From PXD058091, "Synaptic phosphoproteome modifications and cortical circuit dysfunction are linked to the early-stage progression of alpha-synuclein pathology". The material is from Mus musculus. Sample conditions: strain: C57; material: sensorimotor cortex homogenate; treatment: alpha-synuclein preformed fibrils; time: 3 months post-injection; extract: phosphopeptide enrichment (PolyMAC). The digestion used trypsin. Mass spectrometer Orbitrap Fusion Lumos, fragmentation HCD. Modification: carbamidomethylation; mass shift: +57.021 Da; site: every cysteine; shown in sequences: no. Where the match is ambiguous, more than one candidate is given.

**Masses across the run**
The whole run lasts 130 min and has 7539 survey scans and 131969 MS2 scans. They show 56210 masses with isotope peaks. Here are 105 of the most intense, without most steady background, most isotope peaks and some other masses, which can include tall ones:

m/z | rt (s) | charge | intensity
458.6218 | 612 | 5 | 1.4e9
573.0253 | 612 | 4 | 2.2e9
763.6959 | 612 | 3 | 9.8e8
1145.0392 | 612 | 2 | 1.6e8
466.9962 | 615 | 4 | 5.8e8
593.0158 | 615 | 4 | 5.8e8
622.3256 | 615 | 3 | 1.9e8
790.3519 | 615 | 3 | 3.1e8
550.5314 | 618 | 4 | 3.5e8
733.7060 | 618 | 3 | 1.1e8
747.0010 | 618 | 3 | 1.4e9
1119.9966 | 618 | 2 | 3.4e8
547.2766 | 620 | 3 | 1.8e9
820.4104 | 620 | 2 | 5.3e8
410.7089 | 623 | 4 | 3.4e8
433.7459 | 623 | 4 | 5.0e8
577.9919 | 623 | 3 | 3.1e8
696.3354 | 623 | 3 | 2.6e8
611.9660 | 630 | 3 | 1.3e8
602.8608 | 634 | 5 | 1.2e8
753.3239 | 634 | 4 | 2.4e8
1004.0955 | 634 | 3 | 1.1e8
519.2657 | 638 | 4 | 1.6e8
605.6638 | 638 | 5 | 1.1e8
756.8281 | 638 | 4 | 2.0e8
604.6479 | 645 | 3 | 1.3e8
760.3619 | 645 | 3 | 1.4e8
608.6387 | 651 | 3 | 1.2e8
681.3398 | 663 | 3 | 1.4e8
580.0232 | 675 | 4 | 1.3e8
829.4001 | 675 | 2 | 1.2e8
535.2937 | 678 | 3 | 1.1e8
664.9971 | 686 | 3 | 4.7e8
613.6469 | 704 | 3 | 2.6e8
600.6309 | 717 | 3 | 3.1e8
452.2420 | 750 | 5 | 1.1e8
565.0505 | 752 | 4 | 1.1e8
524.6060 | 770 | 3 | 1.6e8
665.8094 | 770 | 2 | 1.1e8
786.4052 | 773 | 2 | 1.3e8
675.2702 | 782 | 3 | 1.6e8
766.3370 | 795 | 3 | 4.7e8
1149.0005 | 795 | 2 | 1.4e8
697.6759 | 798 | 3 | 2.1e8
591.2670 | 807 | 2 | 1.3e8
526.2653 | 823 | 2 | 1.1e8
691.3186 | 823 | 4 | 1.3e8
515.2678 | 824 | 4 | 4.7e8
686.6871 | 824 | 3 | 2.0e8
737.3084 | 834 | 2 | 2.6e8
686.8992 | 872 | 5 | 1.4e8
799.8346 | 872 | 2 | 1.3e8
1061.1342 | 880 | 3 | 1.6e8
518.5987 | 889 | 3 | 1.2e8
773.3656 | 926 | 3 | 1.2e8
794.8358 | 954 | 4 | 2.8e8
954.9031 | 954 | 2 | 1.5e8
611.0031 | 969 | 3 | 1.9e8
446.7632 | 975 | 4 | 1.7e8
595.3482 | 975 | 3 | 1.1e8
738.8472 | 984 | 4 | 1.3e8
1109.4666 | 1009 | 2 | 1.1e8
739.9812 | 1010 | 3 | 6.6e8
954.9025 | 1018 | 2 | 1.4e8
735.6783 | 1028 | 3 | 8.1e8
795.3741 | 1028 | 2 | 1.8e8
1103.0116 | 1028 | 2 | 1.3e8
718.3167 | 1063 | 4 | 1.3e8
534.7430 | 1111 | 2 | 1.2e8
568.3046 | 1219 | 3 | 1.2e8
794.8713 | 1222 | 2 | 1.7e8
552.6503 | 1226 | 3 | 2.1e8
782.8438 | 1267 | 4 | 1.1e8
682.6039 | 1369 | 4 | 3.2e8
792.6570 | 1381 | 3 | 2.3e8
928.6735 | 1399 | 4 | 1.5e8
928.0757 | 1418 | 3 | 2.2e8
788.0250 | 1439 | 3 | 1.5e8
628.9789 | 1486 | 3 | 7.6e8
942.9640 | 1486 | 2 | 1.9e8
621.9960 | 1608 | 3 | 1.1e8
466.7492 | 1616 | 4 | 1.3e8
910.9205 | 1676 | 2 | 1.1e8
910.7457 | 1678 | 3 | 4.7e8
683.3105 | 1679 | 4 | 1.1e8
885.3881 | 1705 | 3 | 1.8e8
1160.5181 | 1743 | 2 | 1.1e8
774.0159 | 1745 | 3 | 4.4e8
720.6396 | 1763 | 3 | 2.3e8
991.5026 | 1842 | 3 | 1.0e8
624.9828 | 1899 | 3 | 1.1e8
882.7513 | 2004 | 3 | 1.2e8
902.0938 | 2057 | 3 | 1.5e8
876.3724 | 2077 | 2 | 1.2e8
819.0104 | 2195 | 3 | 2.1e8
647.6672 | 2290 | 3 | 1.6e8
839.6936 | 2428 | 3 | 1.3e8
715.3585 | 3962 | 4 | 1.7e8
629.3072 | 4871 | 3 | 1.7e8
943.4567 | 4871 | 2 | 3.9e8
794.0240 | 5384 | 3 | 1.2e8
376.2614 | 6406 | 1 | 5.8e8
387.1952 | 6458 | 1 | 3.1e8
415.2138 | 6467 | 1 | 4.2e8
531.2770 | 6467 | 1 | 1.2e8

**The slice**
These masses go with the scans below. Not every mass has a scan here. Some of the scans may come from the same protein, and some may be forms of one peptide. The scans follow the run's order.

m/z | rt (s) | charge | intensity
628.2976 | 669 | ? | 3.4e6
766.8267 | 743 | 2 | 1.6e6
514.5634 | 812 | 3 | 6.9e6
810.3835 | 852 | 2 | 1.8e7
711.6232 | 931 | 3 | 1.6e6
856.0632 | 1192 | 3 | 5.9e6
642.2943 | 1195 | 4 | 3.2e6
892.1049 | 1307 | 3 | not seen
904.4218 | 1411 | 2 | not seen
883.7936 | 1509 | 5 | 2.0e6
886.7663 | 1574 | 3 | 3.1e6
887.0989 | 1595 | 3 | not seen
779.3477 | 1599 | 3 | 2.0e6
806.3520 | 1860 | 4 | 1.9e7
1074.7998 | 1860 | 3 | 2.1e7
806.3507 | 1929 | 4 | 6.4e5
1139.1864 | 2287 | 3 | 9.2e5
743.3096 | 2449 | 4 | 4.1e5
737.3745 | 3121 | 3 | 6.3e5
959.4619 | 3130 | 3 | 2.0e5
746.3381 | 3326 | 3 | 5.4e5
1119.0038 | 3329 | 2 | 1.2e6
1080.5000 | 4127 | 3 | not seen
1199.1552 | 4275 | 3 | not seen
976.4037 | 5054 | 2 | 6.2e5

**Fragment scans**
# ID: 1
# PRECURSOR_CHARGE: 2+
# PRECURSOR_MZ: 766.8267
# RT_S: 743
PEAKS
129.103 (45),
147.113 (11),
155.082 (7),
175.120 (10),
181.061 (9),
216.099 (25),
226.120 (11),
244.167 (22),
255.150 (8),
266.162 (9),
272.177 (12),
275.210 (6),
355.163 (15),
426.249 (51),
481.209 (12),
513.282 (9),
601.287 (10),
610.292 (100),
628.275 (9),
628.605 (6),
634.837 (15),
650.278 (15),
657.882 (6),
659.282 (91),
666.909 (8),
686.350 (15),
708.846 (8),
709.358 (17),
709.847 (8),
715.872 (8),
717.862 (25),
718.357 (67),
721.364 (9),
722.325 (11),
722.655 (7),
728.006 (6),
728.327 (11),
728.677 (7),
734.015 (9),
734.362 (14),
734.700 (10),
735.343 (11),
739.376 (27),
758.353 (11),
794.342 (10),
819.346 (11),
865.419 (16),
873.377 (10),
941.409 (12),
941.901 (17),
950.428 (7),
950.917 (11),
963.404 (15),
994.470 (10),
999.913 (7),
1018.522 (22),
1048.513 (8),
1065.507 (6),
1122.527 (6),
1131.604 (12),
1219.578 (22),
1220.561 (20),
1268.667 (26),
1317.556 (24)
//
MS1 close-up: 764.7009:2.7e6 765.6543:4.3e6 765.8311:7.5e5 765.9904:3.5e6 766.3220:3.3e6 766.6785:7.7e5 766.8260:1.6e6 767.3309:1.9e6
Marked peaks:
175.120 → y1 +R
426.249 → y4 +PPG
513.282 → y5 +S
739.376 → y7 +PE
963.404 → y9 +GS(ph)
1317.556 → y13
659.282 → y13^2
216.099 → b2 +SQ
721.364 → y7-H2O
865.419 → y9-H3PO4
994.470 → y10-H3PO4
1065.507 → y11-H3PO4
1122.527 → y12-H3PO4
1219.578 → y13-H3PO4
610.292 → y13-H3PO4^2
650.278 → y13-H2O^2
155.082 → internal PG
226.120 → internal QP
355.163 → internal PGAE
Suggested sequence: SQPGAEGS(ph)PESPPGR (prob. 0.98)

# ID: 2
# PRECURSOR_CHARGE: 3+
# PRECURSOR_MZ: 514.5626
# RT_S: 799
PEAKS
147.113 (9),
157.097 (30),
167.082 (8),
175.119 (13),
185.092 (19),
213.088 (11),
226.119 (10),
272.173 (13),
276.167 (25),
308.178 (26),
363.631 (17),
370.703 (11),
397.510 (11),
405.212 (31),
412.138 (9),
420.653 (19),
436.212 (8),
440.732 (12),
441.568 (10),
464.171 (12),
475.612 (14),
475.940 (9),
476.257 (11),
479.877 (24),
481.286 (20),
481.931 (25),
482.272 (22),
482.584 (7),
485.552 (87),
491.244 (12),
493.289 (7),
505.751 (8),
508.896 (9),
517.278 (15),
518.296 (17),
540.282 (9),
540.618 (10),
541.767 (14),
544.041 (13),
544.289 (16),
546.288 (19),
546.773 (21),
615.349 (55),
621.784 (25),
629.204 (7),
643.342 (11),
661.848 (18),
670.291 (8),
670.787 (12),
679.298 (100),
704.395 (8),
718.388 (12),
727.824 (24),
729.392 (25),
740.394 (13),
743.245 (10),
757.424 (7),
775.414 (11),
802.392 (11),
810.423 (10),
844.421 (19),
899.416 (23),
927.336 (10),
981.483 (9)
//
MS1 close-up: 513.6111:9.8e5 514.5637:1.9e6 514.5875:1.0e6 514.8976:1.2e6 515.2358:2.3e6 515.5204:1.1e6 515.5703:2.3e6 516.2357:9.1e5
Marked peaks:
175.119 → y1 +R
276.167 → y2 +T
405.212 → y3 +E
518.296 → y4 +L
615.349 → y5 +P
308.178 → y5^2
729.392 → y6 +N
844.421 → y7 +D
981.483 → y8 +H
491.244 → y8^2
541.767 → y9^2 +T
621.784 → y10^2 +C
679.298 → y11^2 +D
727.824 → y12^2 +P
485.552 → y12^3
185.092 → b2 +SP
927.336 → b8
464.171 → b8^2
670.291 → y11-H2O^2
670.787 → y11-NH3^2
167.082 → b2-H2O
157.097 → a2
213.088 → internal PD
Suggested sequence: SPDCTHDNPLETR (prob. 0.99)

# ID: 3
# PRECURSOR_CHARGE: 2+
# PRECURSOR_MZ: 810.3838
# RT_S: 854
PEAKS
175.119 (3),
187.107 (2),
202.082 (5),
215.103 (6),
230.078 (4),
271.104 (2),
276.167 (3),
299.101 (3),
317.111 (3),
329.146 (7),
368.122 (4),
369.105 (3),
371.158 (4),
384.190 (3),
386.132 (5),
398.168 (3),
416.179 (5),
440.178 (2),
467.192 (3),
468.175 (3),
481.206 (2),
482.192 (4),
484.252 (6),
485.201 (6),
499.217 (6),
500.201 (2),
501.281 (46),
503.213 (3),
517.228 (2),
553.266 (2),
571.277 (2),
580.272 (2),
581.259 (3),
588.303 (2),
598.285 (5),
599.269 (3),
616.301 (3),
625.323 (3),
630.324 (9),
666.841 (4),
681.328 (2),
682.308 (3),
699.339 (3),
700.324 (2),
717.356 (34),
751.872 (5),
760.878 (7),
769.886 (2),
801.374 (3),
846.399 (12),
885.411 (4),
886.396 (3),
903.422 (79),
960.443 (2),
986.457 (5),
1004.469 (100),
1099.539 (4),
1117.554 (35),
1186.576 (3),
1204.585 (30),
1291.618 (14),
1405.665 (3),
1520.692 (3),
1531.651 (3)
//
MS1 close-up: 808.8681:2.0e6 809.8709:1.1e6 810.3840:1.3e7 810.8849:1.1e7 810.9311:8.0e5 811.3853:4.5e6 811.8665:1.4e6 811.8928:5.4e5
Marked peaks:
175.119 → y1 +R
276.167 → y2 +T
501.281 → y4 +PQ
630.324 → y5 +E
717.356 → y6 +S
846.399 → y7 +E
1004.469 → y9 +TG
1117.554 → y10 +L
1204.585 → y11 +S
1291.618 → y12 +S
1405.665 → y13 +N
1520.692 → y14 +D
215.103 → b2 +VD
329.146 → b3 +N
416.179 → b4 +S
503.213 → b5 +S
616.301 → b6 +L
484.252 → y4-NH3
986.457 → y9-H2O
1099.539 → y10-H2O
1186.576 → y11-H2O
398.168 → b4-H2O
485.201 → b5-H2O
598.285 → b6-H2O
599.269 → b6-NH3
699.339 → b7-H2O
700.324 → b7-NH3
187.107 → a2
588.303 → a6
801.374 → prec-H2O^2
202.082 → internal NS
230.078 → internal DN
299.101 → internal DNS-H2O
317.111 → internal DNS
Suggested sequence: VDNSSLTGESEPQTR (prob. 0.99)

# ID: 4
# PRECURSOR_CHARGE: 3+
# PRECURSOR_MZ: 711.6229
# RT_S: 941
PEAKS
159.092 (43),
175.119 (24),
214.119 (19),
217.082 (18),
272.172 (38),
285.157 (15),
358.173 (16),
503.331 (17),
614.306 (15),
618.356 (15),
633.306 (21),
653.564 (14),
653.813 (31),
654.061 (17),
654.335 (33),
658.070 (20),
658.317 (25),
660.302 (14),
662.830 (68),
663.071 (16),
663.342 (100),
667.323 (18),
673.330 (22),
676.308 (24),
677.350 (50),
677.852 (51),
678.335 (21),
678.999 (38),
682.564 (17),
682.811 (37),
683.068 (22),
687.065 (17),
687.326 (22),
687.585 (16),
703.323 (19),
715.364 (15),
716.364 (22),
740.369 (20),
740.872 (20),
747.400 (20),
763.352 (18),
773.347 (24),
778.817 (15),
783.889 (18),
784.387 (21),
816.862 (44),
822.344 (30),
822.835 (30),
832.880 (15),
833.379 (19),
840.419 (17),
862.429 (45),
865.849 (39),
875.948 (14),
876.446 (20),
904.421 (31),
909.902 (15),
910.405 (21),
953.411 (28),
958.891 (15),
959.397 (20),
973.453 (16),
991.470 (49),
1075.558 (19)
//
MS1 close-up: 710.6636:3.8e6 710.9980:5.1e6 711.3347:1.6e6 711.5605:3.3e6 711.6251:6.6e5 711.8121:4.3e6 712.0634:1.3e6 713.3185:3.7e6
Marked peaks:
778.817 → y15^2
865.849 → y17^2 +SS
958.891 → y18^2 +W
217.082 → b2 +TD
773.347 → y16-H3PO4^2
816.862 → y17-H3PO4^2
909.902 → y18-H3PO4^2
159.092 → Imm-W
910.405 → y18-H3PO4^2 M+1
959.397 → y18^2 M+1
Suggested sequence: TDWSSGDASRPSSDSADS(ph)PK (prob. 0.45); alternatively TDWSSGDASRPSSDS(ph)ADSPK (prob. 0.05)
The site of the modification is ambiguous.

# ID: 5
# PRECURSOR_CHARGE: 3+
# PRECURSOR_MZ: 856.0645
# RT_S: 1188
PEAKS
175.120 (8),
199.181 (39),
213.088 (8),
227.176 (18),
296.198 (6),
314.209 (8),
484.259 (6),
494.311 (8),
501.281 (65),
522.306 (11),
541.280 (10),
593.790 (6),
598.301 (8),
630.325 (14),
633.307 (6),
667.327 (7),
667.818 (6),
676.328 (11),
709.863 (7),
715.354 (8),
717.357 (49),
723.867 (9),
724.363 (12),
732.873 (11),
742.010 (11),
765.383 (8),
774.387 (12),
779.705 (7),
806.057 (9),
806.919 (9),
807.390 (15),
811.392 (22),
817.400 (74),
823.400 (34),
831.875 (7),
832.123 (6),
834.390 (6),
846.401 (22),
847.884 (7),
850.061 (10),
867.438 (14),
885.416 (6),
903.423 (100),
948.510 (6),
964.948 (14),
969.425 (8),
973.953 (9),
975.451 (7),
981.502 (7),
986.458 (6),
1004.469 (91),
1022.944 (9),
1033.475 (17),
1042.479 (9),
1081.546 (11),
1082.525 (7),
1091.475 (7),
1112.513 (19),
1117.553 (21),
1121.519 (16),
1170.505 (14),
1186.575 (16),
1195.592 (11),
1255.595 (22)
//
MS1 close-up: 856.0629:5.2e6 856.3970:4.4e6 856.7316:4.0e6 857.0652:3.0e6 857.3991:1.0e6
Relative to scan 3, this peptide measures about 946.42 Da heavier. Recurring here: scan 3's y1, y4, y5, y6, y7, y9 and y10.
Marked peaks:
175.120 → y1 +R
501.281 → y4 +PQT
630.325 → y5 +E
717.357 → y6 +S
846.401 → y7 +E
903.423 → y8 +G
1004.469 → y9 +T
1117.553 → y10 +L
1022.944 → y18^2
1091.475 → y19^2 +H
1170.505 → y21^2 +SA
227.176 → b2 +II
314.209 → b3 +S
522.306 → b5 +AH
1081.546 → b10
541.280 → b10^2
1195.592 → b11 +N
598.301 → b11^2
484.259 → y4-NH3
885.416 → y8-H2O
986.458 → y9-H2O
1186.575 → y11-H3PO4
593.790 → y11-H3PO4^2
973.953 → y18-H3PO4^2
1042.479 → y19-H3PO4^2
1121.519 → y21-H3PO4^2
296.198 → b3-H2O
948.510 → b9-H2O
633.307 → b12-NH3^2
676.328 → b13-H3PO4^2
732.873 → b14-H3PO4^2
199.181 → a2
494.311 → a5
823.400 → prec-H3PO4^3
850.061 → prec-H2O^3
Suggested sequence: IISAHGCKVDNSS(ph)LTGESEPQTR (prob. 0.85); alternatively IISAHGCKVDNS(ph)SLTGESEPQTR (prob. 0.15)
The site of the modification is ambiguous.

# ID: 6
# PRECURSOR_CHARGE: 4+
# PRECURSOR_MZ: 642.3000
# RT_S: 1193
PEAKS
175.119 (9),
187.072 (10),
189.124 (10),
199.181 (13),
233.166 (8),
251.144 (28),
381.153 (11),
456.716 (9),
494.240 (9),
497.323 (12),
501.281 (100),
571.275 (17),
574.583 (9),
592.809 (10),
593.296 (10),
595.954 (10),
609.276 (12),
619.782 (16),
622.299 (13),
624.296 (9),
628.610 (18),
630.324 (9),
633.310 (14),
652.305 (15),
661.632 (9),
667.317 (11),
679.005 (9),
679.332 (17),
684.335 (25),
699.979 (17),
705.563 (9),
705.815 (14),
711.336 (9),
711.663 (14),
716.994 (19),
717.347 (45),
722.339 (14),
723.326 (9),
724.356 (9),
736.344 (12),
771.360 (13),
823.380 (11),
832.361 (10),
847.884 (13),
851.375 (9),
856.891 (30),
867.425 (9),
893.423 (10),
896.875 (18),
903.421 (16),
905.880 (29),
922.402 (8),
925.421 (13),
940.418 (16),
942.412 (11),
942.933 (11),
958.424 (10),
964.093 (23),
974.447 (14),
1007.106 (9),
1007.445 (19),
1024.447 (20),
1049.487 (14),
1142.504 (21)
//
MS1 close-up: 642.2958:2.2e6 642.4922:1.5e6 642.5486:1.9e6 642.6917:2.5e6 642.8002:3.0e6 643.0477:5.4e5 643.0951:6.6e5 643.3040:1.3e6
Marked peaks:
175.119 → y1 +R
501.281 → y4 +PQT
251.144 → y4^2
630.324 → y5 +E
903.421 → y8 +GES
925.421 → b17^2
633.310 → b12-NH3^2
823.380 → b15-H2O^2
1024.447 → b19-H2O^2
199.181 → a2
Suggested sequence: IISAHGCKVDNSS(ph)LTGESEPQTR (prob. 0.20); alternatively IISAHGCKVDNS(ph)SLTGESEPQTR (prob. 0.15); alternatively IISAHGCKVDNSSLT(ph)GESEPQTR (prob. 0.10); alternatively IIS(ph)AHGCKVDNSSLTGESEPQTR (prob. 0.10)
The site of the modification is ambiguous.

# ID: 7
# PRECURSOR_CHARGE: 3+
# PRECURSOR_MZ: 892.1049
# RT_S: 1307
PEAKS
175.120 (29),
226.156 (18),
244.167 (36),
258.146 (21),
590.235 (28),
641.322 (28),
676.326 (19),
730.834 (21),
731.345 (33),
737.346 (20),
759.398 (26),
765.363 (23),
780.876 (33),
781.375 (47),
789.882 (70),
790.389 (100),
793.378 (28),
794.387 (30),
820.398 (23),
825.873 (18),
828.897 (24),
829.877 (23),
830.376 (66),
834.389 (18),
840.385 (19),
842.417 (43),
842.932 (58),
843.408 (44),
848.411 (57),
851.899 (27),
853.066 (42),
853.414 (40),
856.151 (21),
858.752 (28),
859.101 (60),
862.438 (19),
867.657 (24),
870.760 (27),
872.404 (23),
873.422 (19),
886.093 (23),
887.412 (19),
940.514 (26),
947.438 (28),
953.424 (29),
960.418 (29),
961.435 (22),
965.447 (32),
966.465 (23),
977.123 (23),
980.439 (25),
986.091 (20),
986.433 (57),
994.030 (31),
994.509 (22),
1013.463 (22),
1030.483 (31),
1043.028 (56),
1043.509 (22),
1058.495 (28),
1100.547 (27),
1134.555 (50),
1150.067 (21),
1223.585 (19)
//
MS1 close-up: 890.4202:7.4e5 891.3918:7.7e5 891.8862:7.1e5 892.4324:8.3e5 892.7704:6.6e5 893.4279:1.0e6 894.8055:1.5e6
Marked peaks:
1134.555 → y10
994.509 → y18^2
1043.028 → y19^2 +P
1100.547 → y20^2 +D
1150.067 → y21^2 +V
1223.585 → y22^2 +M(ox)
848.411 → y23^3 +P
590.235 → b5
994.030 → y19-H3PO4^2
966.465 → b18-H2O^2
1058.495 → b20-H3PO4^2
870.760 → prec-CH4SO^3
886.093 → prec-H2O^3
Suggested sequence: MPM(ox)VDPEAQAPTKQPPKSS(ph)PNTVK (prob. 0.55); alternatively MPM(ox)VDPEAQAPTKQPPKS(ph)SPNTVK (prob. 0.20); alternatively MPM(ox)VDPEAQAPTKQPPKSSPNT(ph)VK (prob. 0.10)
The site of the modification is ambiguous.

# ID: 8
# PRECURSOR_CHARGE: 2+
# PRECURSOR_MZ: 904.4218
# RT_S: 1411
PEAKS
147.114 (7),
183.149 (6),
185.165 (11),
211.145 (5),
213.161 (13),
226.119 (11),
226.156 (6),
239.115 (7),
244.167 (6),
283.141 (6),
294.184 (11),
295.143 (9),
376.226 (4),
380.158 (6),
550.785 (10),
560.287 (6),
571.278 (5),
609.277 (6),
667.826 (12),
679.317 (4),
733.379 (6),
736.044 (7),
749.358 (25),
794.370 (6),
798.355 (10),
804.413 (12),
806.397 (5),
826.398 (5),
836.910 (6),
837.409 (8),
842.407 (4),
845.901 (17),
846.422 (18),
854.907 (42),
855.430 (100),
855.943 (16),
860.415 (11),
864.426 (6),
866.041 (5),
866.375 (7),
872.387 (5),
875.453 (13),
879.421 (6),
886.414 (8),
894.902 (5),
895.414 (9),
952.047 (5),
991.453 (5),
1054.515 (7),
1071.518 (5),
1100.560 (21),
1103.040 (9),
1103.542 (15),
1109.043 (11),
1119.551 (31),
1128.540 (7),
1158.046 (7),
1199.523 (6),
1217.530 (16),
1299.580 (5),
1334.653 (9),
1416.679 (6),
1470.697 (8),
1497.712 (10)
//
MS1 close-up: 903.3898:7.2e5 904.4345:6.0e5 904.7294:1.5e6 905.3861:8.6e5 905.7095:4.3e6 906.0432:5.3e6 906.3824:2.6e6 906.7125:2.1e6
Marked peaks:
147.114 → y1 +K
294.184 → y2 +F
1217.530 → y10
609.277 → y10^2
798.355 → y13^2 +YSQ
213.161 → b2 +VI
376.226 → b3 +Y
1119.551 → y10-H3PO4
1199.523 → y10-H2O
560.287 → y10-H3PO4^2
1334.653 → y12-H3PO4
667.826 → y12-H3PO4^2
1497.712 → y13-H3PO4
749.358 → y13-H3PO4^2
1416.679 → b13-H3PO4
185.165 → a2
855.430 → prec-H3PO4^2
895.414 → prec-H2O^2
226.119 → internal QP
Suggested sequence: VIYSQPSTRS(ph)EGEFK (prob. 0.45); alternatively VIYSQPS(ph)TRSEGEFK (prob. 0.25); alternatively VIYSQPST(ph)RSEGEFK (prob. 0.20)
The site of the modification is ambiguous.

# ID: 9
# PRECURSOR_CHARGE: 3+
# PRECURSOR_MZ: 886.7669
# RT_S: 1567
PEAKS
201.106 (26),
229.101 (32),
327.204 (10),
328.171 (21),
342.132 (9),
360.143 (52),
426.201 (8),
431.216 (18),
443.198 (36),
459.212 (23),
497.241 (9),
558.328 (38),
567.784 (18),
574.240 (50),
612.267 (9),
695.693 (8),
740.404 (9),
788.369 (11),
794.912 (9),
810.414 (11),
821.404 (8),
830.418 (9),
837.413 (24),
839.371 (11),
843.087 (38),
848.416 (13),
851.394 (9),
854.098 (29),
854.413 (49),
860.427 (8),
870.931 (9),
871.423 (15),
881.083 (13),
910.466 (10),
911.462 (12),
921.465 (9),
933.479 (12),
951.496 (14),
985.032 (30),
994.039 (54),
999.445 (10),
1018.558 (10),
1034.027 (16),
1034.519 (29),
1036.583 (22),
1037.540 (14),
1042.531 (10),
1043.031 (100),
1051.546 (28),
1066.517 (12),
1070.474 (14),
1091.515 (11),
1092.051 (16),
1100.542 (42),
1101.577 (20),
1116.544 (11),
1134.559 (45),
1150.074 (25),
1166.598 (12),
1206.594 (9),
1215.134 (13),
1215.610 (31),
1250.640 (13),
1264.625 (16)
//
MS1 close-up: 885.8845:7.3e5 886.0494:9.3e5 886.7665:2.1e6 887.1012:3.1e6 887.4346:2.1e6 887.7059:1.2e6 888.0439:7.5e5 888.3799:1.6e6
Marked peaks:
558.328 → y5
1134.559 → y10
567.784 → y10^2
794.912 → y14^2
1043.031 → y19^2
1100.542 → y20^2 +D
1150.074 → y21^2 +V
1215.610 → y22^2 +M
843.087 → y23^3 +P
229.101 → b2 +MP
360.143 → b3 +M
459.212 → b4 +V
574.240 → b5 +D
999.445 → b9
1070.474 → b10 +A
1036.583 → y10-H3PO4
1116.544 → y10-H2O
921.465 → y17-NH3^2
994.039 → y19-H3PO4^2
1034.027 → y19-H2O^2
1034.519 → y19-NH3^2
1051.546 → y20-H3PO4^2
1166.598 → y22-H3PO4^2
1206.594 → y22-H2O^2
1215.134 → y23-H3PO4^2
342.132 → b3-H2O
201.106 → a2
431.216 → a4
854.098 → prec-H3PO4^3
881.083 → prec-NH3^3
327.204 → internal PTK
328.171 → internal PMV
426.201 → internal PEAQ
443.198 → internal PMVD
497.241 → internal PEAQA
Suggested sequence: MPMVDPEAQAPTKQPPKSS(ph)PNTVK (prob. 0.70); alternatively MPMVDPEAQAPTKQPPKS(ph)SPNTVK (prob. 0.20)
The site of the modification is ambiguous.

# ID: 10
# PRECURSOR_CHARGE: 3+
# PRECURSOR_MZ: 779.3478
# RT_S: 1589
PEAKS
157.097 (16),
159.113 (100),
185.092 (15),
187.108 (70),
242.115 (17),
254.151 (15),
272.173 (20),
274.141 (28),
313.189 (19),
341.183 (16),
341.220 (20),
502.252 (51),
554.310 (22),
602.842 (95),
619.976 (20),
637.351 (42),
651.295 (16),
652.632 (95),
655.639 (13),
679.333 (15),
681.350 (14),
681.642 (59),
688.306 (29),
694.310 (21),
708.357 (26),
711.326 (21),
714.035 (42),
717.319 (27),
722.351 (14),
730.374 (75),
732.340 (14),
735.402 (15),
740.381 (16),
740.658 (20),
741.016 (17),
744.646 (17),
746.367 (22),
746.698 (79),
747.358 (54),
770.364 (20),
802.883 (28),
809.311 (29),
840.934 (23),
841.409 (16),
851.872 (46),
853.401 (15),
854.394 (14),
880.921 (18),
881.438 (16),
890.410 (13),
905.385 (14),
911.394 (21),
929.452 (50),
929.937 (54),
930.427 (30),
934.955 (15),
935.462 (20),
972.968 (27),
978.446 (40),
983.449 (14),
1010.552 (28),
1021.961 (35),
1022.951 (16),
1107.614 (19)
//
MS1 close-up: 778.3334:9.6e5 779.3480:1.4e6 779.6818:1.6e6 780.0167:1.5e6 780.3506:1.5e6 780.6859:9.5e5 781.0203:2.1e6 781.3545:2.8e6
Marked peaks: -
Suggested sequence: no confident match

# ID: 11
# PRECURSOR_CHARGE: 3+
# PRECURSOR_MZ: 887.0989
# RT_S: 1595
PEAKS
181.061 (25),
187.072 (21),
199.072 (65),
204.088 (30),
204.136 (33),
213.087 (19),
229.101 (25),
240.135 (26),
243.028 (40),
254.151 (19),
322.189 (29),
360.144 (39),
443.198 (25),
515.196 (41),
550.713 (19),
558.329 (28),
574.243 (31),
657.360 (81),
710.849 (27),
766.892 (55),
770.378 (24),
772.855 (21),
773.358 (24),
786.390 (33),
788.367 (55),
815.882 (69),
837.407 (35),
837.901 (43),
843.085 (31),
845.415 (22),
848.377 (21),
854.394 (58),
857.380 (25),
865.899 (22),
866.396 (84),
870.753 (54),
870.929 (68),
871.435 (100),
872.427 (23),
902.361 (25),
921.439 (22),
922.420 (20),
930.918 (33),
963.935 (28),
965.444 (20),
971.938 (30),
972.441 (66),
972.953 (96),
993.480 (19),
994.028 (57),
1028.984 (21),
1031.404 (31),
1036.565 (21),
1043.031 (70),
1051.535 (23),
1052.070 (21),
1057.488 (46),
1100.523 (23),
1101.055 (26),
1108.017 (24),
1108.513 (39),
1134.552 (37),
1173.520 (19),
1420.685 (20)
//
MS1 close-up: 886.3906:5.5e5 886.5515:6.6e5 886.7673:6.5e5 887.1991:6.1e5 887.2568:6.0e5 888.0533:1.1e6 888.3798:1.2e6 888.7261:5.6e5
Marked peaks:
558.329 → y5
1134.552 → y10
1043.031 → y19^2
1100.523 → y20^2 +D
843.085 → y23^3 +PMV
229.101 → b2 +MP
360.144 → b3 +M
574.243 → b5 +VD
1036.565 → y10-H3PO4
786.390 → y14-NH3^2
994.028 → y19-H3PO4^2
1051.535 → y20-H3PO4^2
Suggested sequence: MPMVDPEAQAPTKQPPKSS(ph)PNTVK with an M+1 precursor (prob. 0.50); alternatively MPMVDPEAQAPTKQPPKS(ph)SPNTVK with an M+1 precursor (prob. 0.15)
The site of the modification is ambiguous.

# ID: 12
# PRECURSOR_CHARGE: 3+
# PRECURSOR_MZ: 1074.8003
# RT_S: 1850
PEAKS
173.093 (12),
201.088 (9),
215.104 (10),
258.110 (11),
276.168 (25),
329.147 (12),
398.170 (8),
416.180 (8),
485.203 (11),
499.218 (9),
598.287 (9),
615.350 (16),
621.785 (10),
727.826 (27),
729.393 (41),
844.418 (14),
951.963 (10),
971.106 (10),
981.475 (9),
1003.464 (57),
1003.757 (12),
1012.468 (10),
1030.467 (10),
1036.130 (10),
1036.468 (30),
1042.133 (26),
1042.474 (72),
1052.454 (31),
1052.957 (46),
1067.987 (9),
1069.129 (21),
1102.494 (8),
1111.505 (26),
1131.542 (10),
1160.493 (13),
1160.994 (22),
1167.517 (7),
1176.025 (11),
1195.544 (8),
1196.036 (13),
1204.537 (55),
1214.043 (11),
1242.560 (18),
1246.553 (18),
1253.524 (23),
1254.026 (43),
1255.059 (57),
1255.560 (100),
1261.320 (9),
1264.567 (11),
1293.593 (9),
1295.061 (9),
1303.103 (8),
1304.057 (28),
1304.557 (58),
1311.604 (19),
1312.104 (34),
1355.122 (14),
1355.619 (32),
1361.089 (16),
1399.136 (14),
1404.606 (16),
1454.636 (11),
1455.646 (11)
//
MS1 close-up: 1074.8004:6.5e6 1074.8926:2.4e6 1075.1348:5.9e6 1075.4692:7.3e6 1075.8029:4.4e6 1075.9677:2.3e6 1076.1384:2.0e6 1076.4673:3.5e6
Relative to scan 3, the neutral mass is about 1602.63 Da heavier. Recurring here: that scan's b2, b3, b4 and y2.
Marked peaks:
276.168 → y2 +TR
615.350 → y5 +PLE
729.393 → y6 +N
844.418 → y7 +D
981.475 → y8 +H
1242.560 → y10 +CT
621.785 → y10^2
1454.636 → y12 +PD
727.826 → y12^2
1052.454 → y17^2
1160.493 → y19^2 +SE
1253.524 → y21^2 +GE
1304.057 → y22^2 +T
215.104 → b2 +VD
329.147 → b3 +N
416.180 → b4 +S
1003.464 → y17-H3PO4^2
1067.987 → y18-H3PO4^2
1111.505 → y19-H3PO4^2
1176.025 → y20-H3PO4^2
1204.537 → y21-H3PO4^2
1255.059 → y22-H3PO4^2
1311.604 → y23-H3PO4^2
1355.122 → y24-H3PO4^2
1455.646 → y26-H3PO4^2
398.170 → b4-H2O
485.203 → b5-H2O
598.287 → b6-H2O
1042.133 → prec-H3PO4^3
1069.129 → prec-NH3^3
1042.474 → prec-H3PO4^3 M+1
1052.957 → y17^2 M+1
1160.994 → y19^2 M+1
1254.026 → y21^2 M+1
1255.560 → y22-H3PO4^2 M+1
1304.557 → y22^2 M+1
1312.104 → y23-H3PO4^2 M+1
1355.619 → y24-H3PO4^2 M+1
Suggested sequence: VDNSSLTGESEPQTRS(ph)PDCTHDNPLETR (prob. 0.90); alternatively VDNSSLTGESEPQT(ph)RSPDCTHDNPLETR (prob. 0.05)
The site of the modification is ambiguous.

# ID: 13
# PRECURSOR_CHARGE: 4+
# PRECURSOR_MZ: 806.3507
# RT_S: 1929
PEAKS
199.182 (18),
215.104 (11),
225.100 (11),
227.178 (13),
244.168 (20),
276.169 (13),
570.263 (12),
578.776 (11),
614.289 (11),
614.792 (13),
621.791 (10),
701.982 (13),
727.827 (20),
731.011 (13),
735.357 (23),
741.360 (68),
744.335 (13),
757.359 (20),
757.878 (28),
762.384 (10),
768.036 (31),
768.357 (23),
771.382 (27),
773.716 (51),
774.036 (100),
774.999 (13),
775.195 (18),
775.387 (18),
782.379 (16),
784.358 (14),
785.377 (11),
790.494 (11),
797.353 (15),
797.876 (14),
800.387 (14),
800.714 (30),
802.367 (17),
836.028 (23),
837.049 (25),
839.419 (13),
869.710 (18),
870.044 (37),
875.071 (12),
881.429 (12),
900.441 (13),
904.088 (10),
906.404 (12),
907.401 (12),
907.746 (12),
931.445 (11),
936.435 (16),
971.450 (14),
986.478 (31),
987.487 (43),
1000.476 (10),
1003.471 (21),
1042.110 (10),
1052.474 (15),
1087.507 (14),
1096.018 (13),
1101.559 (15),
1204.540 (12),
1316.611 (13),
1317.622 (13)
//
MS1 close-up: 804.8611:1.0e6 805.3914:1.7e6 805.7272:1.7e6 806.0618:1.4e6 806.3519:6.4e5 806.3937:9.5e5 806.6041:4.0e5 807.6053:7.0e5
Same neutral mass as scan 12, in a different charge state. The peaks in common include scan 12's b2, y2, y10^2, y12^2 and y17^2.
Marked peaks:
276.169 → y2 +TR
621.791 → y10^2
727.827 → y12^2 +PD
1052.474 → y17^2
701.982 → y17^3
836.028 → y21^3
869.710 → y22^3 +T
907.401 → y23^3 +L
215.104 → b2 +VD
1003.471 → y17-H3PO4^2
1204.540 → y21-H3PO4^2
757.359 → b8-NH3
870.044 → y22^3 M+1
Suggested sequence: VDNSSLTGESEPQTRS(ph)PDCTHDNPLETR (prob. 0.80); alternatively VDNSSLTGESEPQT(ph)RSPDCTHDNPLETR (prob. 0.10)
The site of the modification is ambiguous.

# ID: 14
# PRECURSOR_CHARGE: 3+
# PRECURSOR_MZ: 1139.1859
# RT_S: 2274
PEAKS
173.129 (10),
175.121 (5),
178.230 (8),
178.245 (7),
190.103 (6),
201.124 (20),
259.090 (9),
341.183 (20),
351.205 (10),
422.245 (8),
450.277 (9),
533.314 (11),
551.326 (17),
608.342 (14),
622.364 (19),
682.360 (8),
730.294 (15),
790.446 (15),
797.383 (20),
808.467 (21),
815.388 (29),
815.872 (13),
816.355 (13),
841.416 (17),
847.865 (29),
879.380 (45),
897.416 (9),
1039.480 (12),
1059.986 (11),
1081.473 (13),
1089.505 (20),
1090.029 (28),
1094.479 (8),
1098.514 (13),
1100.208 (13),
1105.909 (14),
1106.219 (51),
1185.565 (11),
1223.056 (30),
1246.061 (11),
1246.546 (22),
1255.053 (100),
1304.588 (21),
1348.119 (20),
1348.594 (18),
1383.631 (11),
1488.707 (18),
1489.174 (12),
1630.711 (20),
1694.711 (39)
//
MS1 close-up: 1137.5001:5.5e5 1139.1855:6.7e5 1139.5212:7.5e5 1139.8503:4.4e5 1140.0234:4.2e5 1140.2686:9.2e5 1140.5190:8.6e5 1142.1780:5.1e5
Marked peaks:
879.380 → y7
1694.711 → y15
847.865 → y15^2
1255.053 → y24^2
1304.588 → y25^2 +V
1348.119 → y26^2 +S
1383.631 → y27^2 +A
1488.707 → y29^2 +PI
201.124 → b2 +TV
815.388 → y7-CH4SO
1630.711 → y15-CH4SO
1223.056 → y24-CH4SO^2
1246.061 → y24-H2O^2
1246.546 → y24-NH3^2
341.183 → b4-H3PO4
551.326 → b6-H3PO4
622.364 → b7-H3PO4
808.467 → b9-H3PO4
173.129 → a2
Suggested sequence: TVGT(ph)PIASVPGSTNTGTVPGSEKDSDPM(ox)ETEEK with an M+1 precursor (prob. 0.85)

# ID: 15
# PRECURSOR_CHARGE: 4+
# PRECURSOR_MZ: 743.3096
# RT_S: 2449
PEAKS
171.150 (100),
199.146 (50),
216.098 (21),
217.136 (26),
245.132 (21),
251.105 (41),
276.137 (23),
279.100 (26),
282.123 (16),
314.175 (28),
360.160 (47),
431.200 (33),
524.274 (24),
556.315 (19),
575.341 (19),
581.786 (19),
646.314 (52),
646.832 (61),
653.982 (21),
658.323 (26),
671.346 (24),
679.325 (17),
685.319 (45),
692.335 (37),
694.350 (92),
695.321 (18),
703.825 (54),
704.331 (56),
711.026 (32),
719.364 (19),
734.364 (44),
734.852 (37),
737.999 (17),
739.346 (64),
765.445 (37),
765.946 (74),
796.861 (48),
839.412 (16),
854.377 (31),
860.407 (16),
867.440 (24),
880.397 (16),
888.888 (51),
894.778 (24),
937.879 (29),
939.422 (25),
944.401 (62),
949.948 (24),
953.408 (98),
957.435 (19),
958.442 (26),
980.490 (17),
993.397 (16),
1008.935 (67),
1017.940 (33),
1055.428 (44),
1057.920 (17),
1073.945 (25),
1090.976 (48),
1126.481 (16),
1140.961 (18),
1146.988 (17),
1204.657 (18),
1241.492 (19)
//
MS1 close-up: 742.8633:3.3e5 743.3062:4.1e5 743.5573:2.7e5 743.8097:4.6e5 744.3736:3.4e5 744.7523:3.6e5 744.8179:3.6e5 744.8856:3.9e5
Marked peaks:
556.315 → y6
671.346 → y7 +D
524.274 → y10^2 +YGR
581.786 → y11^2 +D
646.314 → y12^2 +E
703.825 → y13^2 +D
739.346 → y14^2 +A
796.861 → y15^2 +D
854.377 → y16^2 +D
937.879 → y17^2 +S(ph)
199.146 → b2 +VV
314.175 → b3 +D
692.335 → b6 +YSQ
839.412 → b7 +F
867.440 → y9-NH3
695.321 → y13-NH3^2
888.888 → y17-H3PO4^2
953.408 → y18-H3PO4^2
993.397 → y18-H2O^2
1057.920 → y19-NH3^2
1090.976 → y20-H3PO4^2
171.150 → a2
704.331 → y13^2 M+1
Suggested sequence: VVDYSQFQES(ph)DDADEDYGRDSGPPAK (prob. 0.90)

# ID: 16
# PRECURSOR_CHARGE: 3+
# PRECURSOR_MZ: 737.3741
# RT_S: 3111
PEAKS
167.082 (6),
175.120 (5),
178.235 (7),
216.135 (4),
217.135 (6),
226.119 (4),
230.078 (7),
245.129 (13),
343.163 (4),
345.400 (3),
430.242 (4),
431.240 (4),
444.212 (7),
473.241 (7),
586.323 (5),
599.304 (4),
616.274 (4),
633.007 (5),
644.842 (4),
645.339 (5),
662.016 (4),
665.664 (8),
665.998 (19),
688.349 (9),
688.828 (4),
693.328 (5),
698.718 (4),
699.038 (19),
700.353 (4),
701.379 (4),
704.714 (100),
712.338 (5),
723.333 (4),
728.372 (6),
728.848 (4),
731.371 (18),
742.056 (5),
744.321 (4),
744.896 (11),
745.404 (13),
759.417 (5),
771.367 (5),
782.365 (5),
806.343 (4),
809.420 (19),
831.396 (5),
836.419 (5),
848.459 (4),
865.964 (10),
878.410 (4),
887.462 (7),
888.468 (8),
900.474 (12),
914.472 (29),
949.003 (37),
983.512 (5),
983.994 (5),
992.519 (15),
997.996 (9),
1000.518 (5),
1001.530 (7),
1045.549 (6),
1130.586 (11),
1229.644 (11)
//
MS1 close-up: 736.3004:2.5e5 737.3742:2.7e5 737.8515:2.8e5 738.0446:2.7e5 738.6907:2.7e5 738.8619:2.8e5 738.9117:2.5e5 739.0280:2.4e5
Marked peaks:
175.120 → y1 +R
1045.549 → y10
644.842 → y12^2 +SR
701.379 → y13^2 +L
744.896 → y14^2 +S
809.420 → y15^2 +E
865.964 → y16^2 +L
997.996 → y18^2 +PS(ph)
665.664 → y18^3
216.135 → b2 +KS
900.474 → y17-H3PO4^2
949.003 → y18-H3PO4^2
992.519 → y19-H3PO4^2
704.714 → prec-H3PO4^3
731.371 → prec-H2O^3
645.339 → y12^2 M+1
745.404 → y14^2 M+1
Suggested sequence: KSPS(ph)LESLSRPPSLGFGNTR (prob. 0.99)

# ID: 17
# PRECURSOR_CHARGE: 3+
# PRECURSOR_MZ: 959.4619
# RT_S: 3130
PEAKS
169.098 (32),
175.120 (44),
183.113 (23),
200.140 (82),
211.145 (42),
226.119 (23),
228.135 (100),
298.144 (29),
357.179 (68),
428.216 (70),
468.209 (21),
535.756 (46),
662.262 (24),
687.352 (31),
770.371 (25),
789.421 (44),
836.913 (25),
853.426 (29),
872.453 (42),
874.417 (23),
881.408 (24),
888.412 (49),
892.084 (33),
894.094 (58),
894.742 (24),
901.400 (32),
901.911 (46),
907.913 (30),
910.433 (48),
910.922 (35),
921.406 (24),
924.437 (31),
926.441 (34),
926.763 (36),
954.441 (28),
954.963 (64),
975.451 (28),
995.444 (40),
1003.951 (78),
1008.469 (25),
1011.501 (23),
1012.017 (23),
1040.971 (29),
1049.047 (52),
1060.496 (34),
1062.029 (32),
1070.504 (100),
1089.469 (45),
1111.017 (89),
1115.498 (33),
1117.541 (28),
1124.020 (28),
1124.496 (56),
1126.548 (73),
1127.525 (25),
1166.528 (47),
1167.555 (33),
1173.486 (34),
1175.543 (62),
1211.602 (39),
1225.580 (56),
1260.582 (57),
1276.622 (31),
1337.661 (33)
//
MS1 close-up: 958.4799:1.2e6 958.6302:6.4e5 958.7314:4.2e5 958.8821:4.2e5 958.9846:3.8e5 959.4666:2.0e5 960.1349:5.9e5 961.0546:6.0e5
Marked peaks:
175.120 → y1 +R
789.421 → y7
881.408 → y15^2
975.451 → y17^2 +ST
1003.951 → y18^2 +G
1060.496 → y19^2 +L
1111.017 → y20^2 +T
1175.543 → y21^2 +E
1260.582 → y23^2 +AV
228.135 → b2 +NL
357.179 → b3 +E
428.216 → b4 +A
872.453 → y8-H3PO4
926.441 → y17-H3PO4^2
954.963 → y18-H3PO4^2
995.444 → y18-NH3^2
1011.501 → y19-H3PO4^2
1062.029 → y20-H3PO4^2
1126.548 → y21-H3PO4^2
1166.528 → y21-H2O^2
1211.602 → y23-H3PO4^2
853.426 → b8-NH3
200.140 → a2
Suggested sequence: NLEAVETLGSTSTICSDKT(ph)GTLTQNR (prob. 0.35); alternatively NLEAVETLGSTSTICS(ph)DKTGTLTQNR (prob. 0.20); alternatively NLEAVETLGSTSTICSDKTGTLT(ph)QNR (prob. 0.15); alternatively NLEAVETLGSTSTICSDKTGT(ph)LTQNR (prob. 0.10)
The site of the modification is ambiguous.

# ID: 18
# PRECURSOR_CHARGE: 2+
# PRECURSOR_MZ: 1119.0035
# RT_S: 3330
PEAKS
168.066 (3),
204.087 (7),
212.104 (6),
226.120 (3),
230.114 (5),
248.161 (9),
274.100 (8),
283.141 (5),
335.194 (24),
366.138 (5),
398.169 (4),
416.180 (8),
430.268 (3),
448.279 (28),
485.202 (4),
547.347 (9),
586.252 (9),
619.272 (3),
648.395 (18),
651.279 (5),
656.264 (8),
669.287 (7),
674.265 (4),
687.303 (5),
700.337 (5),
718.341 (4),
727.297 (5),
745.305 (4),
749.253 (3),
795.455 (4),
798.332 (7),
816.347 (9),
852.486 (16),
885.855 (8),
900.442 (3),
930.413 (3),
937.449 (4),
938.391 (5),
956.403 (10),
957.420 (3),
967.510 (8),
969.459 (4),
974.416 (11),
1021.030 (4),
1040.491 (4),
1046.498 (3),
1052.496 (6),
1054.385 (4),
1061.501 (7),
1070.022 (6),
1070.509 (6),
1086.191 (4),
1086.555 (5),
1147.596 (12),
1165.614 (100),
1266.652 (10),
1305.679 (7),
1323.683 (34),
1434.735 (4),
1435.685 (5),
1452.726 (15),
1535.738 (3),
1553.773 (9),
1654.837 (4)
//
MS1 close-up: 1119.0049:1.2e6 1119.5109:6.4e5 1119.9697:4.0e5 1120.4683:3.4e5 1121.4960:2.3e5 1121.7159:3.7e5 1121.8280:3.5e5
Marked peaks:
248.161 → y2 +TK
335.194 → y3 +S
448.279 → y4 +L
547.347 → y5 +V
648.395 → y6 +T
852.486 → y8 +GF
967.510 → y9 +D
1165.614 → y11 +PT
1266.652 → y12 +T
1323.683 → y13 +G
1452.726 → y14 +E
1553.773 → y15 +T
1654.837 → y16 +T
230.114 → b3 +AAS
416.180 → b5 +AD
430.268 → y4-H2O
1147.596 → y11-H2O
1305.679 → y13-H2O
212.104 → b3-H2O
283.141 → b4-H2O
398.169 → b5-H2O
485.202 → b6-H3PO4
586.252 → b7-H3PO4
687.303 → b8-H3PO4
816.347 → b9-H3PO4
974.416 → b11-H3PO4
1054.385 → b11-H2O
619.272 → internal PTDGFT
Suggested sequence: AASADS(ph)TTEGTPTDGFTVLSTK (prob. 0.90); alternatively AASADST(ph)TEGTPTDGFTVLSTK (prob. 0.05)
The site of the modification is ambiguous.

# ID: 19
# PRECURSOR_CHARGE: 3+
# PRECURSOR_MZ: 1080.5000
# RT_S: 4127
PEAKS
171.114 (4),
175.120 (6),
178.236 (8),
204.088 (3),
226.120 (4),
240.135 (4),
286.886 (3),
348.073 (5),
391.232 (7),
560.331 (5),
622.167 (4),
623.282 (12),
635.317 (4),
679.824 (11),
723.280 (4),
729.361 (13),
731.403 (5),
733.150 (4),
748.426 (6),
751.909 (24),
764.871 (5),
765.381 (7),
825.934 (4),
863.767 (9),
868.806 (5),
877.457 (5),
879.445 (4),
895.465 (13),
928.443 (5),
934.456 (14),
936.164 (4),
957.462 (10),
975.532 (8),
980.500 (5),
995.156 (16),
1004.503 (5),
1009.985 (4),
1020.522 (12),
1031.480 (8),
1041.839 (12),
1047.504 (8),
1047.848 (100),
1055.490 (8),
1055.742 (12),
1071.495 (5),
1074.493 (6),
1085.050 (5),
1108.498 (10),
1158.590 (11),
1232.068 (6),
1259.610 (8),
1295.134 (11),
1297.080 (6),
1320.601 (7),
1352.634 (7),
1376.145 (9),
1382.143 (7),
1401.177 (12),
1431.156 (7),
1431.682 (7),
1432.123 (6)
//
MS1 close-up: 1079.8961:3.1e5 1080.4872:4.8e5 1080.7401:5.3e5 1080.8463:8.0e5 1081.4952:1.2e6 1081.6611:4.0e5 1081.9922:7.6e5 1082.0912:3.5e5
Marked peaks:
391.232 → y3 +PFK
751.909 → y14^2
895.465 → y17^2 +TAD
1020.522 → y19^2 +HI
1085.050 → y20^2 +E
1158.590 → y21^2 +F
1259.610 → y23^2 +SD
1295.134 → y24^2 +A
1352.634 → y25^2 +D
1401.177 → y26^2 +P
1376.145 → b27-H3PO4^2
1047.848 → prec-H3PO4^3
1074.493 → prec-H2O^3
Suggested sequence: ASLS(ph)PDASDFEHITADTPSRPLSATSNPFK (prob. 0.70); alternatively AS(ph)LSPDASDFEHITADTPSRPLSATSNPFK (prob. 0.20)
The site of the modification is ambiguous.

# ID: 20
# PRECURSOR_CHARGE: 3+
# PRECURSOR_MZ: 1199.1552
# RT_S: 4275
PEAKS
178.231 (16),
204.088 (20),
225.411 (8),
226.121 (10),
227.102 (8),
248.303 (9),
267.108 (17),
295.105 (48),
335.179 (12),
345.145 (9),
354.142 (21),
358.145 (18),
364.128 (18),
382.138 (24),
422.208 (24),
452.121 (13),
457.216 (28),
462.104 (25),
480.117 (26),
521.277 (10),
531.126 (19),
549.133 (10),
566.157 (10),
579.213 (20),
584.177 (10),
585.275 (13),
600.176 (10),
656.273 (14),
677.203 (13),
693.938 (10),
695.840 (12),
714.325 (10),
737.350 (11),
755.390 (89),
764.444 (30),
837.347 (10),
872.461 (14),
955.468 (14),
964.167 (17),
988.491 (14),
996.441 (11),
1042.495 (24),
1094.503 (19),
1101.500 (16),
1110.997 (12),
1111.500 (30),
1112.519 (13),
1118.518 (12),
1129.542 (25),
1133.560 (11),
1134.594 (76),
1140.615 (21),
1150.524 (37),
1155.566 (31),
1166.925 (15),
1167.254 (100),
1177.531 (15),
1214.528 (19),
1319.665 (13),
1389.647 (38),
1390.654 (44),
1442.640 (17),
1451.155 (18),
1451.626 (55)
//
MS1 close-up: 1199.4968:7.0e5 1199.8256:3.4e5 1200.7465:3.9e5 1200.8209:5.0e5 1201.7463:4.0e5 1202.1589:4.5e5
Marked peaks:
335.179 → y3 +GMK
422.208 → y4 +S
521.277 → y5 +V
755.390 → y7 +PH
955.468 → y9 +AE
1042.495 → y10 +S
1129.542 → y11 +S
1389.647 → y13 +PY
480.117 → b5
1112.519 → y11-NH3
1214.528 → y23-NH3^2
295.105 → b4-H3PO4
382.138 → b5-H3PO4
462.104 → b5-H2O
549.133 → b6-H2O
677.203 → b7-H2O
452.121 → a5
358.145 → internal PME
457.216 → internal PMEV
585.275 → internal PMEVQ
1390.654 → y13 M+1
Suggested sequence: (pyro)-QGS(ph)GSSQPMEVQEGYGFGSDDPYSSAEPHVSGMK (prob. 0.85)

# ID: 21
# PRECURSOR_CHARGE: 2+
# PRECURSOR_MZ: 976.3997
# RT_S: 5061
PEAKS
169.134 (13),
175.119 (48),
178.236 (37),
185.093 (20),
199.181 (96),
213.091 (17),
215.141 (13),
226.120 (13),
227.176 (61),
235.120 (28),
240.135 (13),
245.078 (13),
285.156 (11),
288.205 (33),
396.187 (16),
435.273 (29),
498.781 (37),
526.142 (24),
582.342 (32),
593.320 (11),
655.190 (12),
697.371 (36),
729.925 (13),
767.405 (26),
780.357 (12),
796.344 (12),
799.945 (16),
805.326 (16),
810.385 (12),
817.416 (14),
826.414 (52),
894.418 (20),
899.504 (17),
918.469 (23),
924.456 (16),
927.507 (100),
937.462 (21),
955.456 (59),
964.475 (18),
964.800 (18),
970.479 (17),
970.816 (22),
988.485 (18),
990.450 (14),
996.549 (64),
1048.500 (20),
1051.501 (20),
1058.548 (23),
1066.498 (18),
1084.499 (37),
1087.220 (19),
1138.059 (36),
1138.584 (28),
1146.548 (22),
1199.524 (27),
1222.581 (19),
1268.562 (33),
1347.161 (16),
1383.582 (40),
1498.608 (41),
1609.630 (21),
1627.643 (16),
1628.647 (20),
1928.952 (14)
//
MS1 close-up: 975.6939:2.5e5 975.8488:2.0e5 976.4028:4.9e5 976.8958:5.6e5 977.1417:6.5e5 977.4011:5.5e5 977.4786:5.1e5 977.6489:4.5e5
Marked peaks:
175.119 → y1 +R
288.205 → y2 +L
435.273 → y3 +F
582.342 → y4 +F
697.371 → y5 +D
826.414 → y6 +E
955.456 → y7 +E
1084.499 → y8 +E
1199.524 → y9 +D
227.176 → b2 +LL
1066.498 → y8-H2O
1383.582 → y11-H3PO4
1498.608 → y12-H3PO4
1627.643 → y13-H3PO4
199.181 → a2
1628.647 → y13-H3PO4 M+1
Suggested sequence: LLEDDS(ph)DEEEDFFLR (prob. 0.99)

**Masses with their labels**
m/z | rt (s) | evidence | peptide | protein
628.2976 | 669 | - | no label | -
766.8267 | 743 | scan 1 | SQPGAEGS(ph)PESPPGR | Chrm1
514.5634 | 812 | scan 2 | SPDCTHDNPLETR | Atp1a3
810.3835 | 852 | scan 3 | VDNSSLTGESEPQTR | Atp1a3 (or a close relative)
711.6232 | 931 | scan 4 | TDWSSGDASRPSSDSADS(ph)PK (only a guess) | Arhgef12, if the peptide is right
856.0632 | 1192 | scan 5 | IISAHGCKVDNSS(ph)LTGESEPQTR (site uncertain) | Atp1a3
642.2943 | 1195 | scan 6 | IISAHGCKVDNSS(ph)LTGESEPQTR (only a guess) | Atp1a3, if the peptide is right
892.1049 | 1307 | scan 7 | MPM(ox)VDPEAQAPTKQPPKSS(ph)PNTVK (site uncertain) | Chrm1
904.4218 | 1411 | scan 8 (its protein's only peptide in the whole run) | VIYSQPSTRS(ph)EGEFK (site uncertain) | F11r (rests on one peptide)
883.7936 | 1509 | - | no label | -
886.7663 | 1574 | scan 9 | MPMVDPEAQAPTKQPPKSS(ph)PNTVK (site uncertain) | Chrm1
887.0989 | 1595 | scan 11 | MPMVDPEAQAPTKQPPKSS(ph)PNTVK with an M+1 precursor (only a guess) | Chrm1, if the peptide is right
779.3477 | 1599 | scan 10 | no label | -
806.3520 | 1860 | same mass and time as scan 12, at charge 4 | VDNSSLTGESEPQTRS(ph)PDCTHDNPLETR (site uncertain) | Atp1a3
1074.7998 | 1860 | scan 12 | VDNSSLTGESEPQTRS(ph)PDCTHDNPLETR (site uncertain) | Atp1a3
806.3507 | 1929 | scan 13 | VDNSSLTGESEPQTRS(ph)PDCTHDNPLETR (site uncertain) | Atp1a3
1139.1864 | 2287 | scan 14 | TVGT(ph)PIASVPGSTNTGTVPGSEKDSDPM(ox)ETEEK with an M+1 precursor | Psmd1
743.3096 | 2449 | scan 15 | VVDYSQFQES(ph)DDADEDYGRDSGPPAK | Nucks1
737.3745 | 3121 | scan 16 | KSPS(ph)LESLSRPPSLGFGNTR | Specc1
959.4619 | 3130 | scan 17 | NLEAVETLGSTSTICSDKT(ph)GTLTQNR (only a guess) | Atp1a3 (or a close relative), if the peptide is right
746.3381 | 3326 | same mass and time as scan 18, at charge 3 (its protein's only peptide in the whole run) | AASADS(ph)TTEGTPTDGFTVLSTK (site uncertain) | Macroh2a1 (rests on one peptide)
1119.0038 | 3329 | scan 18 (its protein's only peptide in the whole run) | AASADS(ph)TTEGTPTDGFTVLSTK (site uncertain) | Macroh2a1 (rests on one peptide)
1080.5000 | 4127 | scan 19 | ASLS(ph)PDASDFEHITADTPSRPLSATSNPFK (site uncertain) | Specc1
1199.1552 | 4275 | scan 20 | (pyro)-QGS(ph)GSSQPMEVQEGYGFGSDDPYSSAEPHVSGMK | Trim28
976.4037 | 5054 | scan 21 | LLEDDS(ph)DEEEDFFLR | Vamp4

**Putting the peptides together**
- Scans 1, 7 and 9: 2 peptides of Muscarinic acetylcholine receptor M1 (Chrm1, P12657). These scans cover residues 244-258 and 304-327 of its 460 residues. Scan 11 may belong here too.
- Scans 2, 3, 5, 12 and 13: 4 peptides of Sodium/potassium-transporting ATPase subunit alpha-3 (Atp1a3, Q6PIC6). These scans cover residues 195-230 of its 1013 residues. 1 of the peptides could also come from a close relative. Scans 6 and 17 may belong here too.
- Scans 16 and 19: 2 peptides of Cytospin-B (Specc1, Q5SXY1). These scans cover residues 321-350 and 911-930 of its 1067 residues.